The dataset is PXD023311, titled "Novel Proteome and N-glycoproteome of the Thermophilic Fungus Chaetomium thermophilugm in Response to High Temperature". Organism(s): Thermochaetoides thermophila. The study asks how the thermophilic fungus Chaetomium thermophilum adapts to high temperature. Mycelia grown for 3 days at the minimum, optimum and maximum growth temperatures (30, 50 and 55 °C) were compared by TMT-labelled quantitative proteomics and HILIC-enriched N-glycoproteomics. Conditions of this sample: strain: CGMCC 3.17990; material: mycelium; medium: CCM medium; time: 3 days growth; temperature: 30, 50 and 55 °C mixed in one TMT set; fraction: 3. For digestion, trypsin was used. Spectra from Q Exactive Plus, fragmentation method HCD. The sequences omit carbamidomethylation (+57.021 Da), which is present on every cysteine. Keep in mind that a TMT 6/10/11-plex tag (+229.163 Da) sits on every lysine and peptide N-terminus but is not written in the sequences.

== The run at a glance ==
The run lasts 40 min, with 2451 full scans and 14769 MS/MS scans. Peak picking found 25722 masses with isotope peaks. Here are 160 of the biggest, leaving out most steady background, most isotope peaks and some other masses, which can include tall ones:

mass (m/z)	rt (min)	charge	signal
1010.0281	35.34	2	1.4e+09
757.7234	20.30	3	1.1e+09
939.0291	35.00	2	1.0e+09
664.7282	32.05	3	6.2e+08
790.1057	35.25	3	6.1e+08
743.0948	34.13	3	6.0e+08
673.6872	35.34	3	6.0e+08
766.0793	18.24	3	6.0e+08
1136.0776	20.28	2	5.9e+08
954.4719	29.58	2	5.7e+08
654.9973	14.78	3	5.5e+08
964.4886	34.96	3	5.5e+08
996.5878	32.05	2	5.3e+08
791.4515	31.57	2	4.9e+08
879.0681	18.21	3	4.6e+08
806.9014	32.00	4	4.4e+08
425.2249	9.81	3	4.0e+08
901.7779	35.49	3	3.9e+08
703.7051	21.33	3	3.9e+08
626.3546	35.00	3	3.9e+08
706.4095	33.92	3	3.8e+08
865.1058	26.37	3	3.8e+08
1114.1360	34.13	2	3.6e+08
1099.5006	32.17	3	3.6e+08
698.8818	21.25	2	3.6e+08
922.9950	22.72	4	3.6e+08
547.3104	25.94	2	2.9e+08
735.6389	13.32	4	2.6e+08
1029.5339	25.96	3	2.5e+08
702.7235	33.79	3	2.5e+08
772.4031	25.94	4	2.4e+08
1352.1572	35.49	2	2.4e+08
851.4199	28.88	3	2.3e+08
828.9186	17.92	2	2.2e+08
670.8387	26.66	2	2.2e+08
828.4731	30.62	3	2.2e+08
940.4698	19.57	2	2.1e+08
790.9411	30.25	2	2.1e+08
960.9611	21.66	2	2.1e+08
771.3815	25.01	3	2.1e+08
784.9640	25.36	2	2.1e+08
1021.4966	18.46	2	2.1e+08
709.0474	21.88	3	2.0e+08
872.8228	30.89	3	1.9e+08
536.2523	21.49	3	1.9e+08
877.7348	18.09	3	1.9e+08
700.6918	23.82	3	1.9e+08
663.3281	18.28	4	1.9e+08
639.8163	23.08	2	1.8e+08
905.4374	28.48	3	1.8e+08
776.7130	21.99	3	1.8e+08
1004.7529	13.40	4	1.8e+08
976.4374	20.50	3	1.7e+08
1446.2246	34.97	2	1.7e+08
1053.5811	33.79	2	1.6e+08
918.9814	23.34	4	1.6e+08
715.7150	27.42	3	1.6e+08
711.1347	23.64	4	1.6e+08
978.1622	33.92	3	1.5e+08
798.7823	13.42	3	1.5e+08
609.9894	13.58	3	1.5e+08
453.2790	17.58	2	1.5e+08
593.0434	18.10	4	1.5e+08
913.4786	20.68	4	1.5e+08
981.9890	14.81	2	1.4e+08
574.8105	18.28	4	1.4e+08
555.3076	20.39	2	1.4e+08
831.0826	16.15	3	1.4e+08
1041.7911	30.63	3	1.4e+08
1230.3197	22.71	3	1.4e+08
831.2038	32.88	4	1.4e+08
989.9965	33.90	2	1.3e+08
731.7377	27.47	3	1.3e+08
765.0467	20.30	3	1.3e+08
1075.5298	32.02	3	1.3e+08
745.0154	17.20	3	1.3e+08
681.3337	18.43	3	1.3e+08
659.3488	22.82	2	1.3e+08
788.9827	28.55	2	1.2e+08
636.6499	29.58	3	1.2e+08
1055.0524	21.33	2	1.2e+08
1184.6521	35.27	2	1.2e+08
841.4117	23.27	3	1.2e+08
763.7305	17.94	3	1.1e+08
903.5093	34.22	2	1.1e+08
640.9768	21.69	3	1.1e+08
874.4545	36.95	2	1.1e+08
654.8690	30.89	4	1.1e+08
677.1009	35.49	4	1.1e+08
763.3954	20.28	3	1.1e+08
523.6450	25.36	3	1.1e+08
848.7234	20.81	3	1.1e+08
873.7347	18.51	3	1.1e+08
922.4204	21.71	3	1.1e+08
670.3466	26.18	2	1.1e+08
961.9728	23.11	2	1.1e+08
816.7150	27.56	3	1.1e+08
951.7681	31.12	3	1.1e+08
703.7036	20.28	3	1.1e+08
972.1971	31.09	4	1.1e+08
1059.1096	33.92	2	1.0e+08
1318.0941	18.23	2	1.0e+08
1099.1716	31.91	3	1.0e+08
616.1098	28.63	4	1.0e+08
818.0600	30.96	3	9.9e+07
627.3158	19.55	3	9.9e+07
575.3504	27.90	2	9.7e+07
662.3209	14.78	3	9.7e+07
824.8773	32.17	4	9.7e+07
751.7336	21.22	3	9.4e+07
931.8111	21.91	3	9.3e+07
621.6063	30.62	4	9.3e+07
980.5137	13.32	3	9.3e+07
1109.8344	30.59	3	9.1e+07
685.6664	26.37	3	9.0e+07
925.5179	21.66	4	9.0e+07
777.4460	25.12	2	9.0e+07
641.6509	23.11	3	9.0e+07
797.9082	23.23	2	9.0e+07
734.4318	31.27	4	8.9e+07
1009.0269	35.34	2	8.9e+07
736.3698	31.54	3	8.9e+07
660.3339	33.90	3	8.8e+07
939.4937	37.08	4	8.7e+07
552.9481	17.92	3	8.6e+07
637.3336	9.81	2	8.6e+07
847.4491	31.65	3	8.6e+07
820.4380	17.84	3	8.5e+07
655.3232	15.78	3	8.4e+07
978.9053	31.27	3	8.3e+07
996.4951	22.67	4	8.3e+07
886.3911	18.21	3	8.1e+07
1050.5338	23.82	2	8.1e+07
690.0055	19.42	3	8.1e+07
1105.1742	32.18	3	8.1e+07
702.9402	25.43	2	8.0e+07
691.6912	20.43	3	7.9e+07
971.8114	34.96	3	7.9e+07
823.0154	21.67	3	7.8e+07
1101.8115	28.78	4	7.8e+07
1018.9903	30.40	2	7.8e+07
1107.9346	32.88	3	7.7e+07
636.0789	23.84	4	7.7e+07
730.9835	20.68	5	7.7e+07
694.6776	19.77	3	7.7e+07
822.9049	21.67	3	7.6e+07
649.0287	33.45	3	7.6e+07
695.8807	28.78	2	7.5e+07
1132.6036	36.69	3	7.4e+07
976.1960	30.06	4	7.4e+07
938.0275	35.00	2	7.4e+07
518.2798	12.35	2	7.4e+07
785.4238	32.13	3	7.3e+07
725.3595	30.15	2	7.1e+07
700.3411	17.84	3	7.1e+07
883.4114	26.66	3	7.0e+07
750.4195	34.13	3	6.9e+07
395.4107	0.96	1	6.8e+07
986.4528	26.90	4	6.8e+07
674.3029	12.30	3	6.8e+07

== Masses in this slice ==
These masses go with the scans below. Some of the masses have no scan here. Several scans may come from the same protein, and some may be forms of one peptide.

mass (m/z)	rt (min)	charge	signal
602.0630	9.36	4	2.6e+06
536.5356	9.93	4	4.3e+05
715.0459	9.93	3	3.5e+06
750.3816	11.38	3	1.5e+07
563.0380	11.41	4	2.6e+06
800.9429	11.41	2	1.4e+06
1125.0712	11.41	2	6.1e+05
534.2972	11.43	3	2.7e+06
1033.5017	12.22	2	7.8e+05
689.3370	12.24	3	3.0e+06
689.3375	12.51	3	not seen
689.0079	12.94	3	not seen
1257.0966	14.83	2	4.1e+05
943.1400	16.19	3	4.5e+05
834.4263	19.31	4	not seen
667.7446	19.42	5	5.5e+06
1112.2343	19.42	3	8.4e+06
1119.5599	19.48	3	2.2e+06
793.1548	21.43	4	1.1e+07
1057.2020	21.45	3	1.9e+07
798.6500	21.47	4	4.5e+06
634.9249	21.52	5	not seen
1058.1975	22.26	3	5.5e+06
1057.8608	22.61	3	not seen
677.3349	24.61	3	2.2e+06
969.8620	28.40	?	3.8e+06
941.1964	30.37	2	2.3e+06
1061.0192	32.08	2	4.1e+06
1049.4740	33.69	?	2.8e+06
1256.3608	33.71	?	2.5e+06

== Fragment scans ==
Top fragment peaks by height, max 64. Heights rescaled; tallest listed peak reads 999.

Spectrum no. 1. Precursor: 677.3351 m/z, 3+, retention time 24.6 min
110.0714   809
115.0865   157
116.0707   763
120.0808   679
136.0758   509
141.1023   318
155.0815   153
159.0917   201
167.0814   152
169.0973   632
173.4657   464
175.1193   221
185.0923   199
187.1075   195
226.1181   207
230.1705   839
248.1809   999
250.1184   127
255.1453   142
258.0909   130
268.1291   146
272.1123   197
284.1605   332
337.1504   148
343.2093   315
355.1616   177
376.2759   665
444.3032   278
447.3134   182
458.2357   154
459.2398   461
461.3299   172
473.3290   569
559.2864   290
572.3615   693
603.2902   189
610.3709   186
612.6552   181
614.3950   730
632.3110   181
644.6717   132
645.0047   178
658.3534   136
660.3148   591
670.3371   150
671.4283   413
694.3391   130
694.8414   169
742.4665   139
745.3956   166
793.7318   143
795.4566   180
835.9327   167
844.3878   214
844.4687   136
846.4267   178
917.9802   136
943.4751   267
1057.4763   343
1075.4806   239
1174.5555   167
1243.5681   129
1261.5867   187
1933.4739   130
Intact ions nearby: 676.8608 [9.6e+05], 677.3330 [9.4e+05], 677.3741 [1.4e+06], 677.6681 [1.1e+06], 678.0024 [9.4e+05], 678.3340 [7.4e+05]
Assignments: y1 (116.0707) | y2 (187.1075) | y3 (284.1605) | b2 (459.2398) | b4 (603.2902) | b5 (660.3148) | b10 (1075.4806) | b11 (1174.5555) | b12 (1261.5867) | y2-H2O (169.0973) | b10-H2O (1057.4763) | b12-H2O (1243.5681) | intact tag (230.1705)
Peptide call: NN(deam)GSGPSSGSVSPSTSLPAP - 85%; else N(deam)NGSGPSSGSVSPSTSLPAP - 10%
From: Calcium-transporting ATPase (CTHT_0042900, G0SAN4, Chaetomium thermophilum)

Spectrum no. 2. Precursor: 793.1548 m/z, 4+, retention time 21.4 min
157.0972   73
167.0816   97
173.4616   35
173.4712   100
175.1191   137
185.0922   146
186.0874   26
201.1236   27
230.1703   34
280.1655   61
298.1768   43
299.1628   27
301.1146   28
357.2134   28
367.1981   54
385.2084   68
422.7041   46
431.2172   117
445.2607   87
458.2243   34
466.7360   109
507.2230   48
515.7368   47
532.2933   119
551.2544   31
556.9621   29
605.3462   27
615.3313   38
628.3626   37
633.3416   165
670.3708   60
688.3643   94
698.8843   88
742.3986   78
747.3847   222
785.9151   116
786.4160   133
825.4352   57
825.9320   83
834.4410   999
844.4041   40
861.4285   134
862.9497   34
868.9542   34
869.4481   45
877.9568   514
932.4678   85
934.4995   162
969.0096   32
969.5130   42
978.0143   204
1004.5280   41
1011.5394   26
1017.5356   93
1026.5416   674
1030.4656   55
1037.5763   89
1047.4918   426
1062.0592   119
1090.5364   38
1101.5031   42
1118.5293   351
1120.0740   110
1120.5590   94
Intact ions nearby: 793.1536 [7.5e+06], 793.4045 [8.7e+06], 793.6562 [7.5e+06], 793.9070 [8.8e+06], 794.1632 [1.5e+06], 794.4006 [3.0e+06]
Assignments: y1 (175.1191) | y6 (688.3643) | y12^2 (670.3708) | y13^2 (698.8843) | y14^2 (742.3986) | y15^2 (785.9151) | y16^2 (834.4410) | y17^2 (877.9568) | y18^2 (934.4995) | y19^2 (978.0143) | y20^2 (1026.5416) | y21^2 (1062.0592) | b2 (445.2607) | b3 (532.2933) | b4 (633.3416) | b5 (747.3847) | b6 (861.4285) | b7 (932.4678) | b8 (1047.4918) | b9 (1118.5293) | y9-NH3 (1037.5763) | y16-H2O^2 (825.4352) | y16-NH3^2 (825.9320) | y17-H2O^2 (868.9542) | y17-NH3^2 (869.4481) | y19-H2O^2 (969.0096) | y20-H2O^2 (1017.5356) | b4-H2O (615.3313) | b6-NH3 (844.4041) | b8-NH3 (1030.4656) | b9-NH3 (1101.5031) | a4 (605.3462) | a9 (1090.5364) | int(PS-CO) (157.0972) | int(PS-H2O) (167.0816) | int(PS) (185.0922) | int(NA) (186.0874) | int(SL) (201.1236) | int(PSL-H2O) (280.1655) | int(PSL) (298.1768) | int(NAD) (301.1146) | int(PSLS) (385.2084) | intact tag (230.1703) | y15^2 isotope (786.4160) | y19-H2O^2 isotope (969.5130)
Peptide call: TNSTNNADAPSLSPSSGPSTPLRPSSIER - 99%
From: Uncharacterized protein (CTHT_0057340, G0SCI4, Chaetomium thermophilum)

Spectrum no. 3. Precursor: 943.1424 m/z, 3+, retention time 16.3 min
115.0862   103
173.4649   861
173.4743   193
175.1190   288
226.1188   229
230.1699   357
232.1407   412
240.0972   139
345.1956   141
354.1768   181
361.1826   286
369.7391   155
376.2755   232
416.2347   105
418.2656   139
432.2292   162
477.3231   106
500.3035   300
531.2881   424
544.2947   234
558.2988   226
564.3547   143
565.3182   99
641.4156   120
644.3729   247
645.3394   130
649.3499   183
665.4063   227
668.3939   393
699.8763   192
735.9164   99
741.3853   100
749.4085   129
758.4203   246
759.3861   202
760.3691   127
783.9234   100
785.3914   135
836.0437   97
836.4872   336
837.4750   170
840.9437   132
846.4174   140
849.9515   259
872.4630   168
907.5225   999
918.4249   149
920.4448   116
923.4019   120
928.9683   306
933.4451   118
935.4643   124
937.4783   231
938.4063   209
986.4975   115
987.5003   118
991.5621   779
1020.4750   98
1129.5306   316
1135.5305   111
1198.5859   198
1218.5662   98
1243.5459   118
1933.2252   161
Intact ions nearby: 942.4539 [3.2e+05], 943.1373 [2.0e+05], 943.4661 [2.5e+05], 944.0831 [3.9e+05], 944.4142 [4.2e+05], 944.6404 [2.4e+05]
Assignments: y1 (175.1190) | y5 (558.2988) | y7 (760.3691) | y9 (918.4249) | y11 (1129.5306) | y23^2 (1198.5859) | b2 (432.2292) | b10^2 (649.3499) | b11^2 (699.8763) | b12^2 (749.4085) | b14^2 (849.9515) | b13-H2O^2 (783.9234) | b14-H2O^2 (840.9437) | intact tag (230.1699)
Peptide call: SDSRPVPVTETVSNPNSASDQASPR - 90%
From: GTPase-activator protein for rho-like GTPases-like protein (CTHT_0057270, G0SCH7, Chaetomium thermophilum)

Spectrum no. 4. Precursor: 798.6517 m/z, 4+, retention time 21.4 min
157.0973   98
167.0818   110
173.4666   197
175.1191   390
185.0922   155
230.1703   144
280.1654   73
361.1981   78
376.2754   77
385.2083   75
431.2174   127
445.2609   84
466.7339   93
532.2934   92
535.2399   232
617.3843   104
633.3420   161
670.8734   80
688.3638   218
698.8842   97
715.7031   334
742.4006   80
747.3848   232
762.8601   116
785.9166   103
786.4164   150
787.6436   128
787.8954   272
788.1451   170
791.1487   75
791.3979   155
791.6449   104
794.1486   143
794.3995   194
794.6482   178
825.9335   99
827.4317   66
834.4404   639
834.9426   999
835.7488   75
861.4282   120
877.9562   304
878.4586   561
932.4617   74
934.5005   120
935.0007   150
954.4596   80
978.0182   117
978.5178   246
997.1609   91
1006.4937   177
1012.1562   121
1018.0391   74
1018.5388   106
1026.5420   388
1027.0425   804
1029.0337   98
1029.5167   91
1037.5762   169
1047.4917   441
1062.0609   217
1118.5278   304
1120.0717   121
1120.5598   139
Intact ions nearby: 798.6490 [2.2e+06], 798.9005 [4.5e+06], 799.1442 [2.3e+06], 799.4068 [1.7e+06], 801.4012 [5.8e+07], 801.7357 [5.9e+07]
Compared with scan 2, this peptide measures about 21.99 Da heavier. Recurring here: scan 2's y14^2, y15^2, y16^2, y17^2, y18^2, y19^2, y20^2 and y21^2.
Assignments: y1 (175.1191) | y6 (688.3638) | y13^2 (698.8842) | y14^2 (742.4006) | y15^2 (785.9166) | y16^2 (834.4404) | y17^2 (877.9562) | y18^2 (934.5005) | y19^2 (978.0182) | y20^2 (1026.5420) | y21^2 (1062.0609) | y28^3 (954.4596) | b2 (445.2609) | b3 (532.2934) | b4 (633.3420) | b5 (747.3848) | b6 (861.4282) | b7 (932.4617) | y7-NH3 (827.4317) | y9-NH3 (1037.5762) | y16-NH3^2 (825.9335) | precursor-H2O^4 (794.1486) | precursor-NH3^4 (794.3995) | int(PSLS) (385.2083) | intact tag (230.1703) | y15^2 isotope (786.4164) | precursor-NH3^4 isotope (794.6482) | y16^2 isotope (834.9426) | y17^2 isotope (878.4586) | y18^2 isotope (935.0007) | y19^2 isotope (978.5178) | y20^2 isotope (1027.0425)
Peptide call: TNSTNNADAPSLSPSSGPSTPLRPSSIER and a sodium ion in place of a proton (+21.982 Da), position not fixed by the fragments - 90%
From: Uncharacterized protein (CTHT_0057340, G0SCI4, Chaetomium thermophilum)

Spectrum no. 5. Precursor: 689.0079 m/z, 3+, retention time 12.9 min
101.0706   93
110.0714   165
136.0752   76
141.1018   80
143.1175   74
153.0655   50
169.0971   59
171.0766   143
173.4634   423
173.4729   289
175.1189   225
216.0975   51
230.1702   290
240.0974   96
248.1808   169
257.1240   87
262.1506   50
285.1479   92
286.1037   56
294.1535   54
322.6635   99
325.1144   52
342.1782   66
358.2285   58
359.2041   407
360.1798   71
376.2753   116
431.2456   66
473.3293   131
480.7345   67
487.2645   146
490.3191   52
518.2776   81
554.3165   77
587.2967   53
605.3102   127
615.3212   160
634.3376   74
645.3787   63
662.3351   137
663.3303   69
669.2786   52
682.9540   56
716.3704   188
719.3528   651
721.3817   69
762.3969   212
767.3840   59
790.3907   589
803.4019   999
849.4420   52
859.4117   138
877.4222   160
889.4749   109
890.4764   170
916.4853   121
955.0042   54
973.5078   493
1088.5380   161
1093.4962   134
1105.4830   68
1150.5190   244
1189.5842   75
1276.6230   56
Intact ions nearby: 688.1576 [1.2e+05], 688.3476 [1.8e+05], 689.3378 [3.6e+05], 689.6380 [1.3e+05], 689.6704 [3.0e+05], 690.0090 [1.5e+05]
Assignments: y1 (175.1189) | y2 (262.1506) | y3 (359.2041) | y4 (487.2645) | y5 (615.3212) | y6 (716.3704) | y7 (803.4019) | y8 (916.4853) | y9 (973.5078) | b3 (431.2456) | b4 (518.2776) | b5 (605.3102) | b6 (662.3351) | b7 (719.3528) | b8 (790.3907) | b9 (877.4222) | y3-NH3 (342.1782) | b5-H2O (587.2967) | b9-H2O (859.4117) | a6 (634.3376) | a8 (762.3969) | int(TN) (216.0975) | int(QQ) (257.1240) | immonium Q (101.0706) | intact tag (230.1702)
Peptide call: SGGSSGGASTNGISTQQPSR - 99%
From: Putative F-box protein (CTHT_0061580, G0SFC7, Chaetomium thermophilum)

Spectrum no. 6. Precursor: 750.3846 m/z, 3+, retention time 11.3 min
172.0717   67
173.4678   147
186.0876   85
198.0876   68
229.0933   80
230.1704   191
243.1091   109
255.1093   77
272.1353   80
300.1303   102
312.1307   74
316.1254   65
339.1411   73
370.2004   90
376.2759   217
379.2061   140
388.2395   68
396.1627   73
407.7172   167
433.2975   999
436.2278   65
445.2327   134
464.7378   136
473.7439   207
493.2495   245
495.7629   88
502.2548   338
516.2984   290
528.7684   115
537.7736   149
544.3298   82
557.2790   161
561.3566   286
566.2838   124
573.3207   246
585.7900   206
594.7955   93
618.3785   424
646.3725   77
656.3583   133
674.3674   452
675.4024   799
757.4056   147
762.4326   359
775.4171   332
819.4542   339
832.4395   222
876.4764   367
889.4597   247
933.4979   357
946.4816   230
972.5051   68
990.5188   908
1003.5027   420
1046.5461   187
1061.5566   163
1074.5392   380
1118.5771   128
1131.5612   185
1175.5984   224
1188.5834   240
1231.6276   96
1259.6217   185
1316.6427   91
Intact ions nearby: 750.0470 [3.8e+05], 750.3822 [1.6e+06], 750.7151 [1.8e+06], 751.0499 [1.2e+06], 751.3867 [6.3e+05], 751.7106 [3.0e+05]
Assignments: y1 (376.2759) | y2 (433.2975) | y3 (561.3566) | y4 (618.3785) | y5 (675.4024) | y6 (762.4326) | y7 (819.4542) | y8 (876.4764) | y9 (933.4979) | y10 (990.5188) | y10^2 (495.7629) | y11 (1061.5566) | y12 (1118.5771) | y13 (1175.5984) | b2 (388.2395) | b4 (516.2984) | b5 (573.3207) | b6 (674.3674) | b7 (775.4171) | b8 (832.4395) | b9 (889.4597) | b10 (946.4816) | b11 (1003.5027) | b12 (1074.5392) | b13 (1131.5612) | b14 (1188.5834) | b15 (1259.6217) | b16 (1316.6427) | y3-NH3 (544.3298) | y10-H2O (972.5051) | b6-H2O (656.3583) | b7-H2O (757.4056) | a6 (646.3725) | a12 (1046.5461) | a15 (1231.6276) | int(GGG) (172.0717) | int(GQ) (186.0876) | int(GGGG) (229.0933) | int(GGQ) (243.1091) | int(GGQG) (300.1303) | intact tag (230.1704)
Peptide call: GTGAGTTGGGGAGGAGGGGSGGQGK - 99%
From: Uncharacterized protein (CTHT_0055610, G0SC21, Chaetomium thermophilum)

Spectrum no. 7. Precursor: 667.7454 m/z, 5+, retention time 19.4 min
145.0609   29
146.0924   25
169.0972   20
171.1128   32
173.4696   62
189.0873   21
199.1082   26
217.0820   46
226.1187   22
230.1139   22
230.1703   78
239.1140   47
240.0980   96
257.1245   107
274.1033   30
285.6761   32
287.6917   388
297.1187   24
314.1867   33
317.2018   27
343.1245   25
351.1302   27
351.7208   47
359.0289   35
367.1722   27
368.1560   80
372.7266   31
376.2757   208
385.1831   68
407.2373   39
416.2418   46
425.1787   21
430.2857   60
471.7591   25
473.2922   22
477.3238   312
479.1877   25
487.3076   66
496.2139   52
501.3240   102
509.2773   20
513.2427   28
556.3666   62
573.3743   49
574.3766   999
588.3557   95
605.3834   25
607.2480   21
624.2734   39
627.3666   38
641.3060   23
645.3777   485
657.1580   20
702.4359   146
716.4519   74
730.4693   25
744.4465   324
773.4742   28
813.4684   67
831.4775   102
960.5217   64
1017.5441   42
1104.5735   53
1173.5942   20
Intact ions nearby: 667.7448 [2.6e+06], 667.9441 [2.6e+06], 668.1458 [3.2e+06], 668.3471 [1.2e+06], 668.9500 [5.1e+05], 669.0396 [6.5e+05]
Assignments: y1 (376.2757) | y2 (477.3238) | y3 (574.3766) | y3^2 (287.6917) | y5 (730.4693) | b1 (317.2018) | b2 (430.2857) | b3 (501.3240) | b4 (588.3557) | b5 (645.3777) | b6 (744.4465) | b7 (831.4775) | b8 (960.5217) | b9 (1017.5441) | b10 (1104.5735) | y3-H2O (556.3666) | b5-H2O (627.3666) | b7-H2O (813.4684) | b11-H2O (1173.5942) | a6 (716.4519) | int(SG) (145.0609) | int(PT-CO) (171.1128) | int(ST) (189.0873) | int(PT) (199.1082) | int(SE) (217.0820) | int(TQ) (230.1139) | int(QQ) (257.1245) | int(SEG) (274.1033) | int(QQQ) (385.1831) | int(QQQQ) (513.2427) | intact tag (230.1703)
Peptide call: SIASGVSEGSSTQQQQQQQQGSGSGVPTK - 99%
From: Uncharacterized protein (CTHT_0040450, G0S9Z6, Chaetomium thermophilum)

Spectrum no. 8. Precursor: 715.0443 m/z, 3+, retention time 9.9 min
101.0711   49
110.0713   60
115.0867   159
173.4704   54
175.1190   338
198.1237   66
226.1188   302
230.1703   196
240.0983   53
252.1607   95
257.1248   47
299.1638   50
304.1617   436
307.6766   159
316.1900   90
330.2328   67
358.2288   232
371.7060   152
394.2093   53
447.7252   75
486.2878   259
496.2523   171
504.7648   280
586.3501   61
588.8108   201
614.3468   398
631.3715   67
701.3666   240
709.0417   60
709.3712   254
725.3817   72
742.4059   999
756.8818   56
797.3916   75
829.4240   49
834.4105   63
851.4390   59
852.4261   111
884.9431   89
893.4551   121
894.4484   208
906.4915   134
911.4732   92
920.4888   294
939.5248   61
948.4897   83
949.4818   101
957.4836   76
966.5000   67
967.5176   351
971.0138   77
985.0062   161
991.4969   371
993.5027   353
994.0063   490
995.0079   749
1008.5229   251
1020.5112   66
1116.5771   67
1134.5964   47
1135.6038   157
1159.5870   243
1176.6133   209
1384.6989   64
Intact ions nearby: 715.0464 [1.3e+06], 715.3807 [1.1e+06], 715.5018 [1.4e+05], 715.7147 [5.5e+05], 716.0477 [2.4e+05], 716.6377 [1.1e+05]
Assignments: y1 (175.1190) | y2 (304.1617) | y7 (911.4732) | y8 (1008.5229) | y8^2 (504.7648) | y10 (1176.6133) | y10^2 (588.8108) | y12^2 (701.3666) | y14^2 (829.4240) | y15^2 (893.4551) | b1 (358.2288) | b2 (486.2878) | b3 (614.3468) | b4 (742.4059) | b6 (967.5176) | b8 (1135.6038) | b14^2 (920.4888) | b15^2 (985.0062) | y6-NH3 (797.3916) | y7-NH3 (894.4484) | y7-NH3^2 (447.7252) | y8-NH3 (991.4969) | y8-NH3^2 (496.2523) | y10-NH3 (1159.5870) | y12-NH3 (1384.6989) | y13-NH3^2 (756.8818) | y15-NH3^2 (884.9431) | b4-NH3 (725.3817) | a1 (330.2328) | a3 (586.3501) | a6 (939.5248) | precursor-H2O^3 (709.0417) | precursor-NH3^3 (709.3712) | int(QP-CO) (198.1237) | int(QP) (226.1188) | int(QQ) (257.1248) | int(PQPA) (394.2093) | immonium Q (101.0711) | intact tag (230.1703)
Peptide call: QQQQPQPAPPPRQEER - 99%
From: GTPase-activator protein for rho-like GTPases-like protein (CTHT_0057270, G0SCH7, Chaetomium thermophilum)

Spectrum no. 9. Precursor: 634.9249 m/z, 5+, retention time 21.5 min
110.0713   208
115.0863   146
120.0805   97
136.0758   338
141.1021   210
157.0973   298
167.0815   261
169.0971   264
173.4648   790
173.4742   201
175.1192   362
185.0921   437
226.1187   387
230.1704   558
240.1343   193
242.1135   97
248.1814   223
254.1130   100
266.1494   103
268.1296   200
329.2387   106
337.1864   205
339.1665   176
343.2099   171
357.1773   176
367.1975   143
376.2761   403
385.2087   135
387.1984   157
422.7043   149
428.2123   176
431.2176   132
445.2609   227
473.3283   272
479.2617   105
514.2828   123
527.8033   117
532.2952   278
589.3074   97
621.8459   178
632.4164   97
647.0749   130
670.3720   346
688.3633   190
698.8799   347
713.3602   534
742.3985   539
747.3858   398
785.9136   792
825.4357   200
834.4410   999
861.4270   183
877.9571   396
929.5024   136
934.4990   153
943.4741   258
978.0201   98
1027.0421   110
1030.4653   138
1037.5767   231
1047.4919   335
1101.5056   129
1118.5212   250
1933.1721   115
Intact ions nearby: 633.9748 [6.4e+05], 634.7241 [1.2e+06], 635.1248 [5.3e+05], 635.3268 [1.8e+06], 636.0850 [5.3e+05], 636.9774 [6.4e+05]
Assignments: y1 (175.1192) | y6 (688.3633) | y9^2 (527.8033) | y11^2 (621.8459) | y12^2 (670.3720) | y13^2 (698.8799) | y14^2 (742.3985) | y15^2 (785.9136) | y16^2 (834.4410) | y17^2 (877.9571) | y18^2 (934.4990) | y19^2 (978.0201) | b2 (445.2609) | b3 (532.2952) | b5 (747.3858) | b6 (861.4270) | b8 (1047.4919) | b9 (1118.5212) | y9-NH3 (1037.5767) | y16-H2O^2 (825.4357) | b3-H2O (514.2828) | b8-NH3 (1030.4653) | b9-NH3 (1101.5056) | int(AP-CO) (141.1021) | int(PS-CO) (157.0973) | int(PS-H2O) (167.0815) | int(AP) (169.0971) | int(PS) (185.0921) | int(SGP) (242.1135) | int(PSLS) (385.2087) | intact tag (230.1704)
Peptide call: TNSTNNADAPSLSPSSGPSTPLRPSSIER at M+1 - 99%
From: Uncharacterized protein (CTHT_0057340, G0SCI4, Chaetomium thermophilum)

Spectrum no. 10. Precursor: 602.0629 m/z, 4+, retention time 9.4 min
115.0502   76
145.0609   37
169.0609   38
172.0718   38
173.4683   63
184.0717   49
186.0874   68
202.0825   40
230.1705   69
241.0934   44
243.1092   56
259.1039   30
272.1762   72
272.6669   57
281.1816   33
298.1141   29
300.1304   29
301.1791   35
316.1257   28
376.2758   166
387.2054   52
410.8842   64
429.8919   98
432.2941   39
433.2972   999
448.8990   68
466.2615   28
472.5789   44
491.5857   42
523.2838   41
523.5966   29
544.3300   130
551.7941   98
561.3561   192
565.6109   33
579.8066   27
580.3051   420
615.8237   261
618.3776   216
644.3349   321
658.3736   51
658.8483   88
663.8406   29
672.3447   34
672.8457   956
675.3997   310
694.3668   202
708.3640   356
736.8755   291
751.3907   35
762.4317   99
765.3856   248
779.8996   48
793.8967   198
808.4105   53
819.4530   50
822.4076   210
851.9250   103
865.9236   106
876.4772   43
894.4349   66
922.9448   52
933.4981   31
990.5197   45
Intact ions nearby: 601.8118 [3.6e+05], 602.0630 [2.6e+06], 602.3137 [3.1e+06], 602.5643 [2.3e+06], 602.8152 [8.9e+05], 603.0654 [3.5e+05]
Compared with scan 6, this peptide measures about 156.09 Da heavier. Recurring here: scan 6's y3, y4, y5, y6, y7, y8, y9 and y10.
Assignments: y1 (376.2758) | y2 (433.2972) | y3 (561.3561) | y3^2 (281.1816) | y4 (618.3776) | y5 (675.3997) | y6 (762.4317) | y7 (819.4530) | y8 (876.4772) | y9 (933.4981) | y10 (990.5197) | b8^2 (466.2615) | b10^2 (523.2838) | b11^2 (551.7941) | b12^2 (580.3051) | b13^2 (615.8237) | b14^2 (644.3349) | b15^2 (672.8457) | b16^2 (708.3640) | b17^2 (736.8755) | b18^2 (765.3856) | b19^2 (793.8967) | b20^2 (822.4076) | b21^2 (865.9236) | b22^2 (894.4349) | b23^2 (922.9448) | y3-NH3^2 (272.6669) | y5-NH3 (658.3736) | b15-H2O^2 (663.8406) | int(GG) (115.0502) | int(GS) (145.0609) | int(GGG) (172.0718) | int(GGS-H2O) (184.0717) | int(GQ) (186.0874) | int(GGS) (202.0825) | int(GGQ) (243.1092) | int(GGGS) (259.1039) | int(GGQG) (300.1304) | intact tag (230.1705)
Peptide call: RGTGAGTTGGGGAGGAGGGGSGGQGK - 99%
From: Uncharacterized protein (CTHT_0055610, G0SC21, Chaetomium thermophilum)

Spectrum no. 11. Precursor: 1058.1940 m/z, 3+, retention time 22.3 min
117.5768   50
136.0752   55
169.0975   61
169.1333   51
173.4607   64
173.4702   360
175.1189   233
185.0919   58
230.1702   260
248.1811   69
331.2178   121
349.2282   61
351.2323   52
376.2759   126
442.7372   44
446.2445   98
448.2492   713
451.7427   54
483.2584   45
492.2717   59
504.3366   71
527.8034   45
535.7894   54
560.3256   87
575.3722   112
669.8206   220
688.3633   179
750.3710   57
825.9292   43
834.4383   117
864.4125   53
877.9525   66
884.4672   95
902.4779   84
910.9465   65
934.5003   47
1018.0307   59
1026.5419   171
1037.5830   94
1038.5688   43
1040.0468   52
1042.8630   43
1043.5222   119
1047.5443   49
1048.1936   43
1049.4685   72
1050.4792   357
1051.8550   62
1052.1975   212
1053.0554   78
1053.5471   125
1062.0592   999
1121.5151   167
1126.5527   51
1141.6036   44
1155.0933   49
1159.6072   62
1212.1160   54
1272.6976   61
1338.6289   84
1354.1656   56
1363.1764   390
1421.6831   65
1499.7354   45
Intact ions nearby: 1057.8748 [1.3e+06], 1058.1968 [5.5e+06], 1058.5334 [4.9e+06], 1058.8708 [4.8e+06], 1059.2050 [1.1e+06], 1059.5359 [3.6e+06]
Assignments: y1 (175.1189) | y6 (688.3633) | y9^2 (527.8034) | y16^2 (834.4383) | y17^2 (877.9525) | y18^2 (934.5003) | y20^2 (1026.5419) | y21^2 (1062.0592) | y23^2 (1155.0933) | y24^2 (1212.1160) | y27^2 (1363.1764) | b1 (331.2178) | b2 (446.2445) | y9-NH3 (1037.5830) | y16-NH3^2 (825.9292) | y20-NH3^2 (1018.0307) | y21-H2O^2 (1053.0554) | y21-NH3^2 (1053.5471) | y27-H2O^2 (1354.1656) | precursor-NH3^3 (1051.8550) | intact tag (230.1702) | precursor-NH3^3 isotope (1052.1975)
Peptide call: TN(deam)STNNADAPSLSPSSGPSTPLRPSSIER at M+2 - 85%
From: Uncharacterized protein (CTHT_0057340, G0SCI4, Chaetomium thermophilum)

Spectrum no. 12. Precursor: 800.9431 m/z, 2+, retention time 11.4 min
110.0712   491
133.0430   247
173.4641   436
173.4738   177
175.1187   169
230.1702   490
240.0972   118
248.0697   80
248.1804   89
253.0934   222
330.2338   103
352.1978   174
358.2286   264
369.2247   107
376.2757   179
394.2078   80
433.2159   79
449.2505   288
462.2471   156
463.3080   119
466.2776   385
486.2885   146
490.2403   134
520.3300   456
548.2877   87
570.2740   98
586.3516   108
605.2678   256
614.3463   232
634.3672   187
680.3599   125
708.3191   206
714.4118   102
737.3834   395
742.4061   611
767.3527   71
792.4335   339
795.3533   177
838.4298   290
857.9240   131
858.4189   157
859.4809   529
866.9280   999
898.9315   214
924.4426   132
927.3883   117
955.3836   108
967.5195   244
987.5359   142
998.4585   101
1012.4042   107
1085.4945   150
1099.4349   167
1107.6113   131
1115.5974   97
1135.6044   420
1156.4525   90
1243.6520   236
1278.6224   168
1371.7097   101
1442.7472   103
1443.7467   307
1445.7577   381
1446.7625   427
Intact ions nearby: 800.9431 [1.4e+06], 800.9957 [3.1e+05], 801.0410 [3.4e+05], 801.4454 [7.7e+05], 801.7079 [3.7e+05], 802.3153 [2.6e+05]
Relative to scan 8, this peptide measures about 542.24 Da lighter. Recurring here: scan 8's b1, b2, b3, b4, b6, b8 and y1. Moved by the same mass: scan 8's y7 to 369.2247 (y3 here), y8 to 466.2776 (y4 here), y10 to 634.3672 (y6 here).
Assignments: y1 (175.1187) | y3 (369.2247) | y4 (466.2776) | y6 (634.3672) | y8 (859.4809) | y9 (987.5359) | y10 (1115.5974) | y11 (1243.6520) | b1 (358.2286) | b2 (486.2885) | b3 (614.3463) | b4 (742.4061) | b6 (967.5195) | b8 (1135.6044) | y3-NH3 (352.1978) | y4-NH3 (449.2505) | a1 (330.2338) | a3 (586.3516) | a4 (714.4118) | a8 (1107.6113) | precursor-NH3^2 (792.4335) | int(PQPA) (394.2078) | intact tag (230.1702)
Peptide call: QQQQPQPAPPPR - 99%
From: GTPase-activator protein for rho-like GTPases-like protein (CTHT_0057270, G0SCH7, Chaetomium thermophilum)

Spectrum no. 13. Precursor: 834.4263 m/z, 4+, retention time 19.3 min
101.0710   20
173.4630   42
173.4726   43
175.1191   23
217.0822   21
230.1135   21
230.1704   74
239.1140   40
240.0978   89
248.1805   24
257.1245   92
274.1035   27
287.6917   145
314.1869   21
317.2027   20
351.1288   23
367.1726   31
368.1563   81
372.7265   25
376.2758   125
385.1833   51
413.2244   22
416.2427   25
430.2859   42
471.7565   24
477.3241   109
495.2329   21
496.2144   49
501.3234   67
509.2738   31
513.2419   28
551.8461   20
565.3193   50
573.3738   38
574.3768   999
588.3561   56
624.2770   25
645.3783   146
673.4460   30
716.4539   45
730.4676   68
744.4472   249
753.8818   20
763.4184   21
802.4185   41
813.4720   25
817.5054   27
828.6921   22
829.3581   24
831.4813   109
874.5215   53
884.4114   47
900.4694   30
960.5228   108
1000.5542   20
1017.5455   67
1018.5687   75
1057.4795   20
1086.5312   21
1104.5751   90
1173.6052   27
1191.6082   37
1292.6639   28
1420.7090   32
Same neutral mass as scan 7, at another charge and at about the same time. Recurring here: that scan's b8, b9, b10, y1, y2, y3, y3^2 and y5.
Assignments: y1 (376.2758) | y2 (477.3241) | y3 (574.3768) | y3^2 (287.6917) | y4 (673.4460) | y5 (730.4676) | y6 (817.5054) | y7 (874.5215) | y9 (1018.5687) | b1 (317.2027) | b2 (430.2859) | b3 (501.3234) | b4 (588.3561) | b5 (645.3783) | b6 (744.4472) | b7 (831.4813) | b8 (960.5228) | b9 (1017.5455) | b10 (1104.5751) | b11 (1191.6082) | b12 (1292.6639) | b13 (1420.7090) | b7-H2O (813.4720) | b11-H2O (1173.6052) | a6 (716.4539) | int(SE) (217.0822) | int(TQ) (230.1135) | int(QQ) (257.1245) | int(SEG) (274.1035) | int(QQQ) (385.1833) | int(QQQQ) (513.2419) | immonium Q (101.0710) | intact tag (230.1704)
Peptide call: SIASGVSEGSSTQQQQQQQQGSGSGVPTK - 99%
From: Uncharacterized protein (CTHT_0040450, G0S9Z6, Chaetomium thermophilum)

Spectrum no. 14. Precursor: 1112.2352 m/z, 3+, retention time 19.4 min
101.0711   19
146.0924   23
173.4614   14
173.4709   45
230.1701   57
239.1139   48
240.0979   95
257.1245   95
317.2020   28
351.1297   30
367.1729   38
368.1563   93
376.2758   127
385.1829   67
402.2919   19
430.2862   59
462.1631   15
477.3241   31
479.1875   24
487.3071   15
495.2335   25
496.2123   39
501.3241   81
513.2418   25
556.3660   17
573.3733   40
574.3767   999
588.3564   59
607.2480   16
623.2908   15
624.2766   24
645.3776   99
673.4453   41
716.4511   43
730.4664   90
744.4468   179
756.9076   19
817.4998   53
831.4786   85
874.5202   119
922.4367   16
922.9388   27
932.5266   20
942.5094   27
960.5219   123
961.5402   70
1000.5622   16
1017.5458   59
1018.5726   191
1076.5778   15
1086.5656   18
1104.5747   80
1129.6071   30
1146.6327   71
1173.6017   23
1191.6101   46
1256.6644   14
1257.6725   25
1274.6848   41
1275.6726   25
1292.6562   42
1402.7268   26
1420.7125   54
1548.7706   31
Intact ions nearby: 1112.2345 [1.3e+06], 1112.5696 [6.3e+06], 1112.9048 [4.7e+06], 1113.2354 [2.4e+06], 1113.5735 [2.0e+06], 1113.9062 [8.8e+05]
The same neutral mass as scan 7, at another charge and at about the same time. Shared peaks include that scan's b7, b8, b9, b10, y1, y2, y3 and y5.
Assignments: y1 (376.2758) | y2 (477.3241) | y3 (574.3767) | y4 (673.4453) | y5 (730.4664) | y6 (817.4998) | y7 (874.5202) | y9 (1018.5726) | y10 (1146.6327) | y11 (1274.6848) | b1 (317.2020) | b2 (430.2862) | b3 (501.3241) | b4 (588.3564) | b5 (645.3776) | b6 (744.4468) | b7 (831.4786) | b8 (960.5219) | b9 (1017.5458) | b10 (1104.5747) | b11 (1191.6101) | b12 (1292.6562) | b13 (1420.7125) | b14 (1548.7706) | y3-H2O (556.3660) | y9-H2O (1000.5622) | y10-NH3 (1129.6071) | y11-NH3 (1257.6725) | y13-H2O^2 (756.9076) | b8-H2O (942.5094) | b10-H2O (1086.5656) | b11-H2O (1173.6017) | a2 (402.2919) | a6 (716.4511) | a8 (932.5266) | a10 (1076.5778) | int(QQ) (257.1245) | int(QQQ) (385.1829) | int(QQQQ) (513.2418) | immonium Q (101.0711) | intact tag (230.1701)
Peptide call: SIASGVSEGSSTQQQQQQQQGSGSGVPTK - 99%
From: Uncharacterized protein (CTHT_0040450, G0S9Z6, Chaetomium thermophilum)

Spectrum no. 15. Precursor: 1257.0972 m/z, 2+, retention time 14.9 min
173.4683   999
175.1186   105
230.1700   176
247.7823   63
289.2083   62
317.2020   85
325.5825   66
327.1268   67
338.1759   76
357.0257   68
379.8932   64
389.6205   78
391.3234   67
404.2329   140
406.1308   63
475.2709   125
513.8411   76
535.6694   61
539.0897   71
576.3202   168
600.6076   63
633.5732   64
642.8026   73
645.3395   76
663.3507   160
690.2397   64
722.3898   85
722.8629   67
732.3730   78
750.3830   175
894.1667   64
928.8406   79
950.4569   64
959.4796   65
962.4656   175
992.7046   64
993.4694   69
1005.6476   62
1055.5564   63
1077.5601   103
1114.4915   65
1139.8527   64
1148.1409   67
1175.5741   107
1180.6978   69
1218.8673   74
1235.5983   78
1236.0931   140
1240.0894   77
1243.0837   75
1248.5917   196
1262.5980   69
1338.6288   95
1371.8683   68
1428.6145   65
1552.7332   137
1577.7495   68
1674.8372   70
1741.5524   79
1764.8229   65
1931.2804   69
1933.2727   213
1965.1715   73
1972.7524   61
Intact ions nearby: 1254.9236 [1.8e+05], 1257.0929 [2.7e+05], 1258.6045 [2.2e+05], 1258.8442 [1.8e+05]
Assignments: y1 (175.1186) | y9 (950.4569) | y13 (1338.6288) | b1 (317.2020) | b2 (404.2329) | b3 (475.2709) | b4 (576.3202) | b5 (663.3507) | b6 (750.3830) | b8 (962.4656) | b10 (1175.5741) | b11 (1262.5980) | b16 (1764.8229) | b5-H2O (645.3395) | b6-H2O (732.3730) | a1 (289.2083) | a6 (722.3898) | precursor-NH3^2 (1248.5917) | intact tag (230.1700)
Peptide call: SSATSSPDNVSTEANSETTTAAR - 99%
From: Uncharacterized protein (CTHT_0057340, G0SCI4, Chaetomium thermophilum)

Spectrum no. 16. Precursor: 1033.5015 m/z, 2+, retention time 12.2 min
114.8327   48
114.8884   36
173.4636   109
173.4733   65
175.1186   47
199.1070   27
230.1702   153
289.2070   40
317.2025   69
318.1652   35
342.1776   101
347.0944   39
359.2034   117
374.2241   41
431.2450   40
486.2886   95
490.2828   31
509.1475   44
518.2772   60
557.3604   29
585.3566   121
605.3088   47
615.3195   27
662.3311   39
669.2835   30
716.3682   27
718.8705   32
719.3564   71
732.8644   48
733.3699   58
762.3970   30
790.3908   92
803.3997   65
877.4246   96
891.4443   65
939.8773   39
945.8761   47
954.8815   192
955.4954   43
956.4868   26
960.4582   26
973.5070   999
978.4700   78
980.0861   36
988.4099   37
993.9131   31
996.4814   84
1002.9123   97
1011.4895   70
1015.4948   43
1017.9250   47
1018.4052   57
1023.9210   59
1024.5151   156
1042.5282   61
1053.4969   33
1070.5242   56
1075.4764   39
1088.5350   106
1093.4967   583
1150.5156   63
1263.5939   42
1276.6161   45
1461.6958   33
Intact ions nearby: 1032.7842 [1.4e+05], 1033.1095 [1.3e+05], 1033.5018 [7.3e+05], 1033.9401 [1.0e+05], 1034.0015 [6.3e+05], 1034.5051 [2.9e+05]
Relative to scan 5, this peptide measures about 0.99 Da heavier. Shared peaks include scan 5's b8, b9, y1, y3, y5, y6, y7 and y9.
Assignments: y1 (175.1186) | y3 (359.2034) | y5 (615.3195) | y6 (716.3682) | y7 (803.3997) | y9 (973.5070) | y10 (1088.5350) | y12 (1276.6161) | y15 (1461.6958) | b1 (317.2025) | b2 (374.2241) | b3 (431.2450) | b4 (518.2772) | b5 (605.3088) | b6 (662.3311) | b7 (719.3564) | b8 (790.3908) | b9 (877.4246) | b10 (978.4700) | b11 (1093.4967) | b12 (1150.5156) | b13 (1263.5939) | y3-NH3 (342.1776) | y9-H2O (955.4954) | y9-NH3 (956.4868) | y10-H2O (1070.5242) | b10-H2O (960.4582) | b11-H2O (1075.4764) | a1 (289.2070) | a4 (490.2828) | a8 (762.3970) | intact tag (230.1702)
Peptide call: SGGSSGGASTN(deam)GISTQQPSR - 99%
From: Putative F-box protein (CTHT_0061580, G0SFC7, Chaetomium thermophilum)

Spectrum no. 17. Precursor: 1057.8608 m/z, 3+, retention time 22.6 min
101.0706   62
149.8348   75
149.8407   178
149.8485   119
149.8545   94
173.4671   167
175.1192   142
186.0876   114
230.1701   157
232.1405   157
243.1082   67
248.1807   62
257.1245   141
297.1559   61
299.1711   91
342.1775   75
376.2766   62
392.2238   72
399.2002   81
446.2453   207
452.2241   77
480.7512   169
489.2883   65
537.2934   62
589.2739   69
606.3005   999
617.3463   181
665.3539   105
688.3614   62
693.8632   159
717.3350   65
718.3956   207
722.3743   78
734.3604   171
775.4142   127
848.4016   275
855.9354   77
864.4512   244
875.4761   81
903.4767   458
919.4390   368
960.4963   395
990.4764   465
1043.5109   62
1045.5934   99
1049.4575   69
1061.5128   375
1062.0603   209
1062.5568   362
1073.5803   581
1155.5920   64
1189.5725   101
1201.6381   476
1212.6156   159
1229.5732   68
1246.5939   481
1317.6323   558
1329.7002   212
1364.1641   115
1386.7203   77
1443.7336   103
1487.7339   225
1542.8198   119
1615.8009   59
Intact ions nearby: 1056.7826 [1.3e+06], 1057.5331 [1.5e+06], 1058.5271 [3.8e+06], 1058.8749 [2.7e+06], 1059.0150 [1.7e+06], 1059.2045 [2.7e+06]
Assignments: y1 (175.1192) | y6 (688.3614) | y21^2 (1062.0603) | y24^2 (1212.6156) | b2 (446.2453) | b8 (1049.4575) | intact tag (230.1701) | y21^2 isotope (1062.5568)
Peptide call: TN(deam)STNN(deam)ADAPSLSPSSGPSTPLRPSSIER - 50%; else TN(deam)STN(deam)NADAPSLSPSSGPSTPLRPSSIER - 10%
From: Uncharacterized protein (CTHT_0057340, G0SCI4, Chaetomium thermophilum), if the peptide is right

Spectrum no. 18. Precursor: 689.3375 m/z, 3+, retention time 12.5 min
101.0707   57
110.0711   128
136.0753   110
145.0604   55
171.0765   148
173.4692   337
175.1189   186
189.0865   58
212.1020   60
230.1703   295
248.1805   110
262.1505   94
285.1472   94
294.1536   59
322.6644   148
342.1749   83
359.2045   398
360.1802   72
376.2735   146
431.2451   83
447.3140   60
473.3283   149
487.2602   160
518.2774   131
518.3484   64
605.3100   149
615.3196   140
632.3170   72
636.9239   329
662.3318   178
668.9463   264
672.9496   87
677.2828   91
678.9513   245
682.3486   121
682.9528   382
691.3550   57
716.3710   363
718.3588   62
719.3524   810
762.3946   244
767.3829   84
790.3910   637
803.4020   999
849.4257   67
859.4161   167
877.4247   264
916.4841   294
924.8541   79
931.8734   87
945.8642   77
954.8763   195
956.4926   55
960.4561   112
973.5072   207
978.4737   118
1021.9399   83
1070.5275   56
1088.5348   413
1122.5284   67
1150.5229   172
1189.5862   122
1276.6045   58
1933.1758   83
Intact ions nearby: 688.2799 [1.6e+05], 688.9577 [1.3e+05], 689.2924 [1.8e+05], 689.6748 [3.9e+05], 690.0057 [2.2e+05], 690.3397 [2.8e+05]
Same neutral mass as scan 16, in a different charge state and at about the same time. The peaks in common include that scan's y1, y3, y5, y6, y7, y9, y10 and y12.
Assignments: y1 (175.1189) | y2 (262.1505) | y3 (359.2045) | y4 (487.2602) | y5 (615.3196) | y6 (716.3710) | y7 (803.4020) | y8 (916.4841) | y9 (973.5072) | y10 (1088.5348) | y11 (1189.5862) | y12 (1276.6045) | b3 (431.2451) | b4 (518.2774) | b5 (605.3100) | b6 (662.3318) | b7 (719.3524) | b8 (790.3910) | b9 (877.4247) | b10 (978.4737) | b12 (1150.5229) | y3-NH3 (342.1749) | y10-H2O (1070.5275) | b9-H2O (859.4161) | b10-H2O (960.4561) | a7 (691.3550) | a8 (762.3946) | a9 (849.4257) | a12 (1122.5284) | int(GS) (145.0604) | int(ST-H2O) (171.0765) | int(ST) (189.0865) | immonium Q (101.0707) | intact tag (230.1703)
Peptide call: SGGSSGGASTN(deam)GISTQQPSR - 99%
From: Putative F-box protein (CTHT_0061580, G0SFC7, Chaetomium thermophilum)

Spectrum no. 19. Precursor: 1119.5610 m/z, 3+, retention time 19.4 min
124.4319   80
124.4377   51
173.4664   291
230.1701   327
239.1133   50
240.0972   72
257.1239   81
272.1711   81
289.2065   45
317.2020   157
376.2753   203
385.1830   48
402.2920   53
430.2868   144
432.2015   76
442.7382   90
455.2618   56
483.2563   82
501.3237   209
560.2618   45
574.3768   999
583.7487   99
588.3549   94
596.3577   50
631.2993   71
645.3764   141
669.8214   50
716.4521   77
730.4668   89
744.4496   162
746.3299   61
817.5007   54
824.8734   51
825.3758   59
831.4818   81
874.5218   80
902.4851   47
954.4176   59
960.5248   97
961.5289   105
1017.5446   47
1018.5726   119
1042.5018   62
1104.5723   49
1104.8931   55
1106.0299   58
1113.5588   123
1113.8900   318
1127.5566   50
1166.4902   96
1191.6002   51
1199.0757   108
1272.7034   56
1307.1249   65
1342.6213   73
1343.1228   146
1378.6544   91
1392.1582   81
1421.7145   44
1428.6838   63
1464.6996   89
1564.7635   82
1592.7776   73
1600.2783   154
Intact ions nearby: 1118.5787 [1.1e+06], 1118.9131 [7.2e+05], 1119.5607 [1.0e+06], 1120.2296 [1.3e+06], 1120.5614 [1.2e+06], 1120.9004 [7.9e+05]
Assignments: no ion series assigned
Peptide call: not identified

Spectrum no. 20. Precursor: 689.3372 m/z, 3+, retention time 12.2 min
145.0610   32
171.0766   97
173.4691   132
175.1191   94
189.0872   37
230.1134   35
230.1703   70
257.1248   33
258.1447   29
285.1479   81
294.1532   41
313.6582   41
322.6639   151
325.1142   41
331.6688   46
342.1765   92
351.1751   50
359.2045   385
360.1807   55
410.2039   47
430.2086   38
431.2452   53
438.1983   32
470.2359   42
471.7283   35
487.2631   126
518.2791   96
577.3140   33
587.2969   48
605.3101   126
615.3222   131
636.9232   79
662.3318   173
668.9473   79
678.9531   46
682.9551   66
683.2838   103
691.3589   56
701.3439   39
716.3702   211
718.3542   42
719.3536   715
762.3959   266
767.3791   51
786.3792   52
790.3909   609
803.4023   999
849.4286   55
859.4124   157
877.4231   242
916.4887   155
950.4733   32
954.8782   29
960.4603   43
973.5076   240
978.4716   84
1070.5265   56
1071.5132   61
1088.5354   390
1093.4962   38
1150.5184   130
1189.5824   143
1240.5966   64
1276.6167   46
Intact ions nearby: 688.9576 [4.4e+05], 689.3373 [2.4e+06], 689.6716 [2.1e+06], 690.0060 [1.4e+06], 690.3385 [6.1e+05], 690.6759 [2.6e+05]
Same precursor as scan 18 and at about the same time. Shared peaks include that scan's y5, y6, y7, y8, y9, y10, y11 and y12.
Assignments: y1 (175.1191) | y3 (359.2045) | y4 (487.2631) | y5 (615.3222) | y6 (716.3702) | y7 (803.4023) | y8 (916.4887) | y9 (973.5076) | y10 (1088.5354) | y11 (1189.5824) | y12 (1276.6167) | b3 (431.2452) | b4 (518.2791) | b5 (605.3101) | b6 (662.3318) | b7 (719.3536) | b8 (790.3909) | b9 (877.4231) | b10 (978.4716) | b11 (1093.4962) | b12 (1150.5184) | y3-NH3 (342.1765) | y4-NH3 (470.2359) | y7-NH3 (786.3792) | y10-H2O (1070.5265) | y10-NH3 (1071.5132) | b5-H2O (587.2969) | b7-H2O (701.3439) | b9-H2O (859.4124) | b10-H2O (960.4603) | a5 (577.3140) | a7 (691.3589) | a8 (762.3959) | a9 (849.4286) | a10 (950.4733) | int(GS) (145.0610) | int(ST-H2O) (171.0766) | int(ST) (189.0872) | int(TQ) (230.1134) | int(QQ) (257.1248) | int(GIS) (258.1447) | intact tag (230.1703)
Peptide call: SGGSSGGASTN(deam)GISTQQPSR - 99%
From: Putative F-box protein (CTHT_0061580, G0SFC7, Chaetomium thermophilum)

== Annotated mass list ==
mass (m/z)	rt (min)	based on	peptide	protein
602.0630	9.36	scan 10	RGTGAGTTGGGGAGGAGGGGSGGQGK	Uncharacterized protein (G0SC21)
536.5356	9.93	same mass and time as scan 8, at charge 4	QQQQPQPAPPPRQEER	GTPase-activator protein for rho-like GTPases-like protein (G0SCH7)
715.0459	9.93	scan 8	QQQQPQPAPPPRQEER	GTPase-activator protein for rho-like GTPases-like protein (G0SCH7)
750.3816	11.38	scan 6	GTGAGTTGGGGAGGAGGGGSGGQGK	Uncharacterized protein (G0SC21)
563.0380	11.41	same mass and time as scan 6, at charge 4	GTGAGTTGGGGAGGAGGGGSGGQGK	Uncharacterized protein (G0SC21)
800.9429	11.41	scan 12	QQQQPQPAPPPR	GTPase-activator protein for rho-like GTPases-like protein (G0SCH7)
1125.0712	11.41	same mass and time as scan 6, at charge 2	GTGAGTTGGGGAGGAGGGGSGGQGK	Uncharacterized protein (G0SC21)
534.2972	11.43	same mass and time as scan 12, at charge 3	QQQQPQPAPPPR	GTPase-activator protein for rho-like GTPases-like protein (G0SCH7)
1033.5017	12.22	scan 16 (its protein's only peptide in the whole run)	SGGSSGGASTN(deam)GISTQQPSR	Putative F-box protein (G0SFC7) (rests on one peptide)
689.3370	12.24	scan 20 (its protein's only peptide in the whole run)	SGGSSGGASTN(deam)GISTQQPSR	Putative F-box protein (G0SFC7) (rests on one peptide)
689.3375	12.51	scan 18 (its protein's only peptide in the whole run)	SGGSSGGASTN(deam)GISTQQPSR	Putative F-box protein (G0SFC7) (rests on one peptide)
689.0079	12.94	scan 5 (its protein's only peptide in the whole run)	SGGSSGGASTNGISTQQPSR	Putative F-box protein (G0SFC7) (rests on one peptide)
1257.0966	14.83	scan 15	SSATSSPDNVSTEANSETTTAAR	Uncharacterized protein (G0SCI4)
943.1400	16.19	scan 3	SDSRPVPVTETVSNPNSASDQASPR	GTPase-activator protein for rho-like GTPases-like protein (G0SCH7)
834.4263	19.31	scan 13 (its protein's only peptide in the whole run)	SIASGVSEGSSTQQQQQQQQGSGSGVPTK	Uncharacterized protein (G0S9Z6) (rests on one peptide)
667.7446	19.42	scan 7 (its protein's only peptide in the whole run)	SIASGVSEGSSTQQQQQQQQGSGSGVPTK	Uncharacterized protein (G0S9Z6) (rests on one peptide)
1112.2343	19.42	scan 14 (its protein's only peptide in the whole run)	SIASGVSEGSSTQQQQQQQQGSGSGVPTK	Uncharacterized protein (G0S9Z6) (rests on one peptide)
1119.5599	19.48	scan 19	unlabelled	-
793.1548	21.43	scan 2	TNSTNNADAPSLSPSSGPSTPLRPSSIER	Uncharacterized protein (G0SCI4)
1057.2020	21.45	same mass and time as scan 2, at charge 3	TNSTNNADAPSLSPSSGPSTPLRPSSIER	Uncharacterized protein (G0SCI4)
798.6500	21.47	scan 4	TNSTNNADAPSLSPSSGPSTPLRPSSIER with a sodium ion in place of a proton (+21.982 Da); the site is not settled	Uncharacterized protein (G0SCI4)
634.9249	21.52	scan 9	TNSTNNADAPSLSPSSGPSTPLRPSSIER at M+1	Uncharacterized protein (G0SCI4)
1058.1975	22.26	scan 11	TN(deam)STNNADAPSLSPSSGPSTPLRPSSIER at M+2	Uncharacterized protein (G0SCI4)
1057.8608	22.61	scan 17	TN(deam)STNN(deam)ADAPSLSPSSGPSTPLRPSSIER (only a guess)	Uncharacterized protein (G0SCI4), if the peptide is right
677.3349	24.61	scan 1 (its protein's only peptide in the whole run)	NN(deam)GSGPSSGSVSPSTSLPAP (site uncertain)	Calcium-transporting ATPase (G0SAN4) (rests on one peptide)
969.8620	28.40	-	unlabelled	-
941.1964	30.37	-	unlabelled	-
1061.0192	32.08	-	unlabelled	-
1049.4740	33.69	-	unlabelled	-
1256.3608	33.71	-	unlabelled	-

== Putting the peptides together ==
- Scans 2, 4, 9, 11 and 15: 2 peptides of Uncharacterized protein (CTHT_0057340, G0SCI4, Chaetomium thermophilum). These scans cover residues 54-82 and 97-119 of its 414 residues. Scan 17 may belong here too.
- Scans 3, 8 and 12: 3 peptides of GTPase-activator protein for rho-like GTPases-like protein (CTHT_0057270, G0SCH7, Chaetomium thermophilum). These scans cover residues 22-46 and 618-633 of its 702 residues.
- Scans 6 and 10: 2 peptides of Uncharacterized protein (CTHT_0055610, G0SC21, Chaetomium thermophilum). These scans cover residues 63-88 of its 284 residues.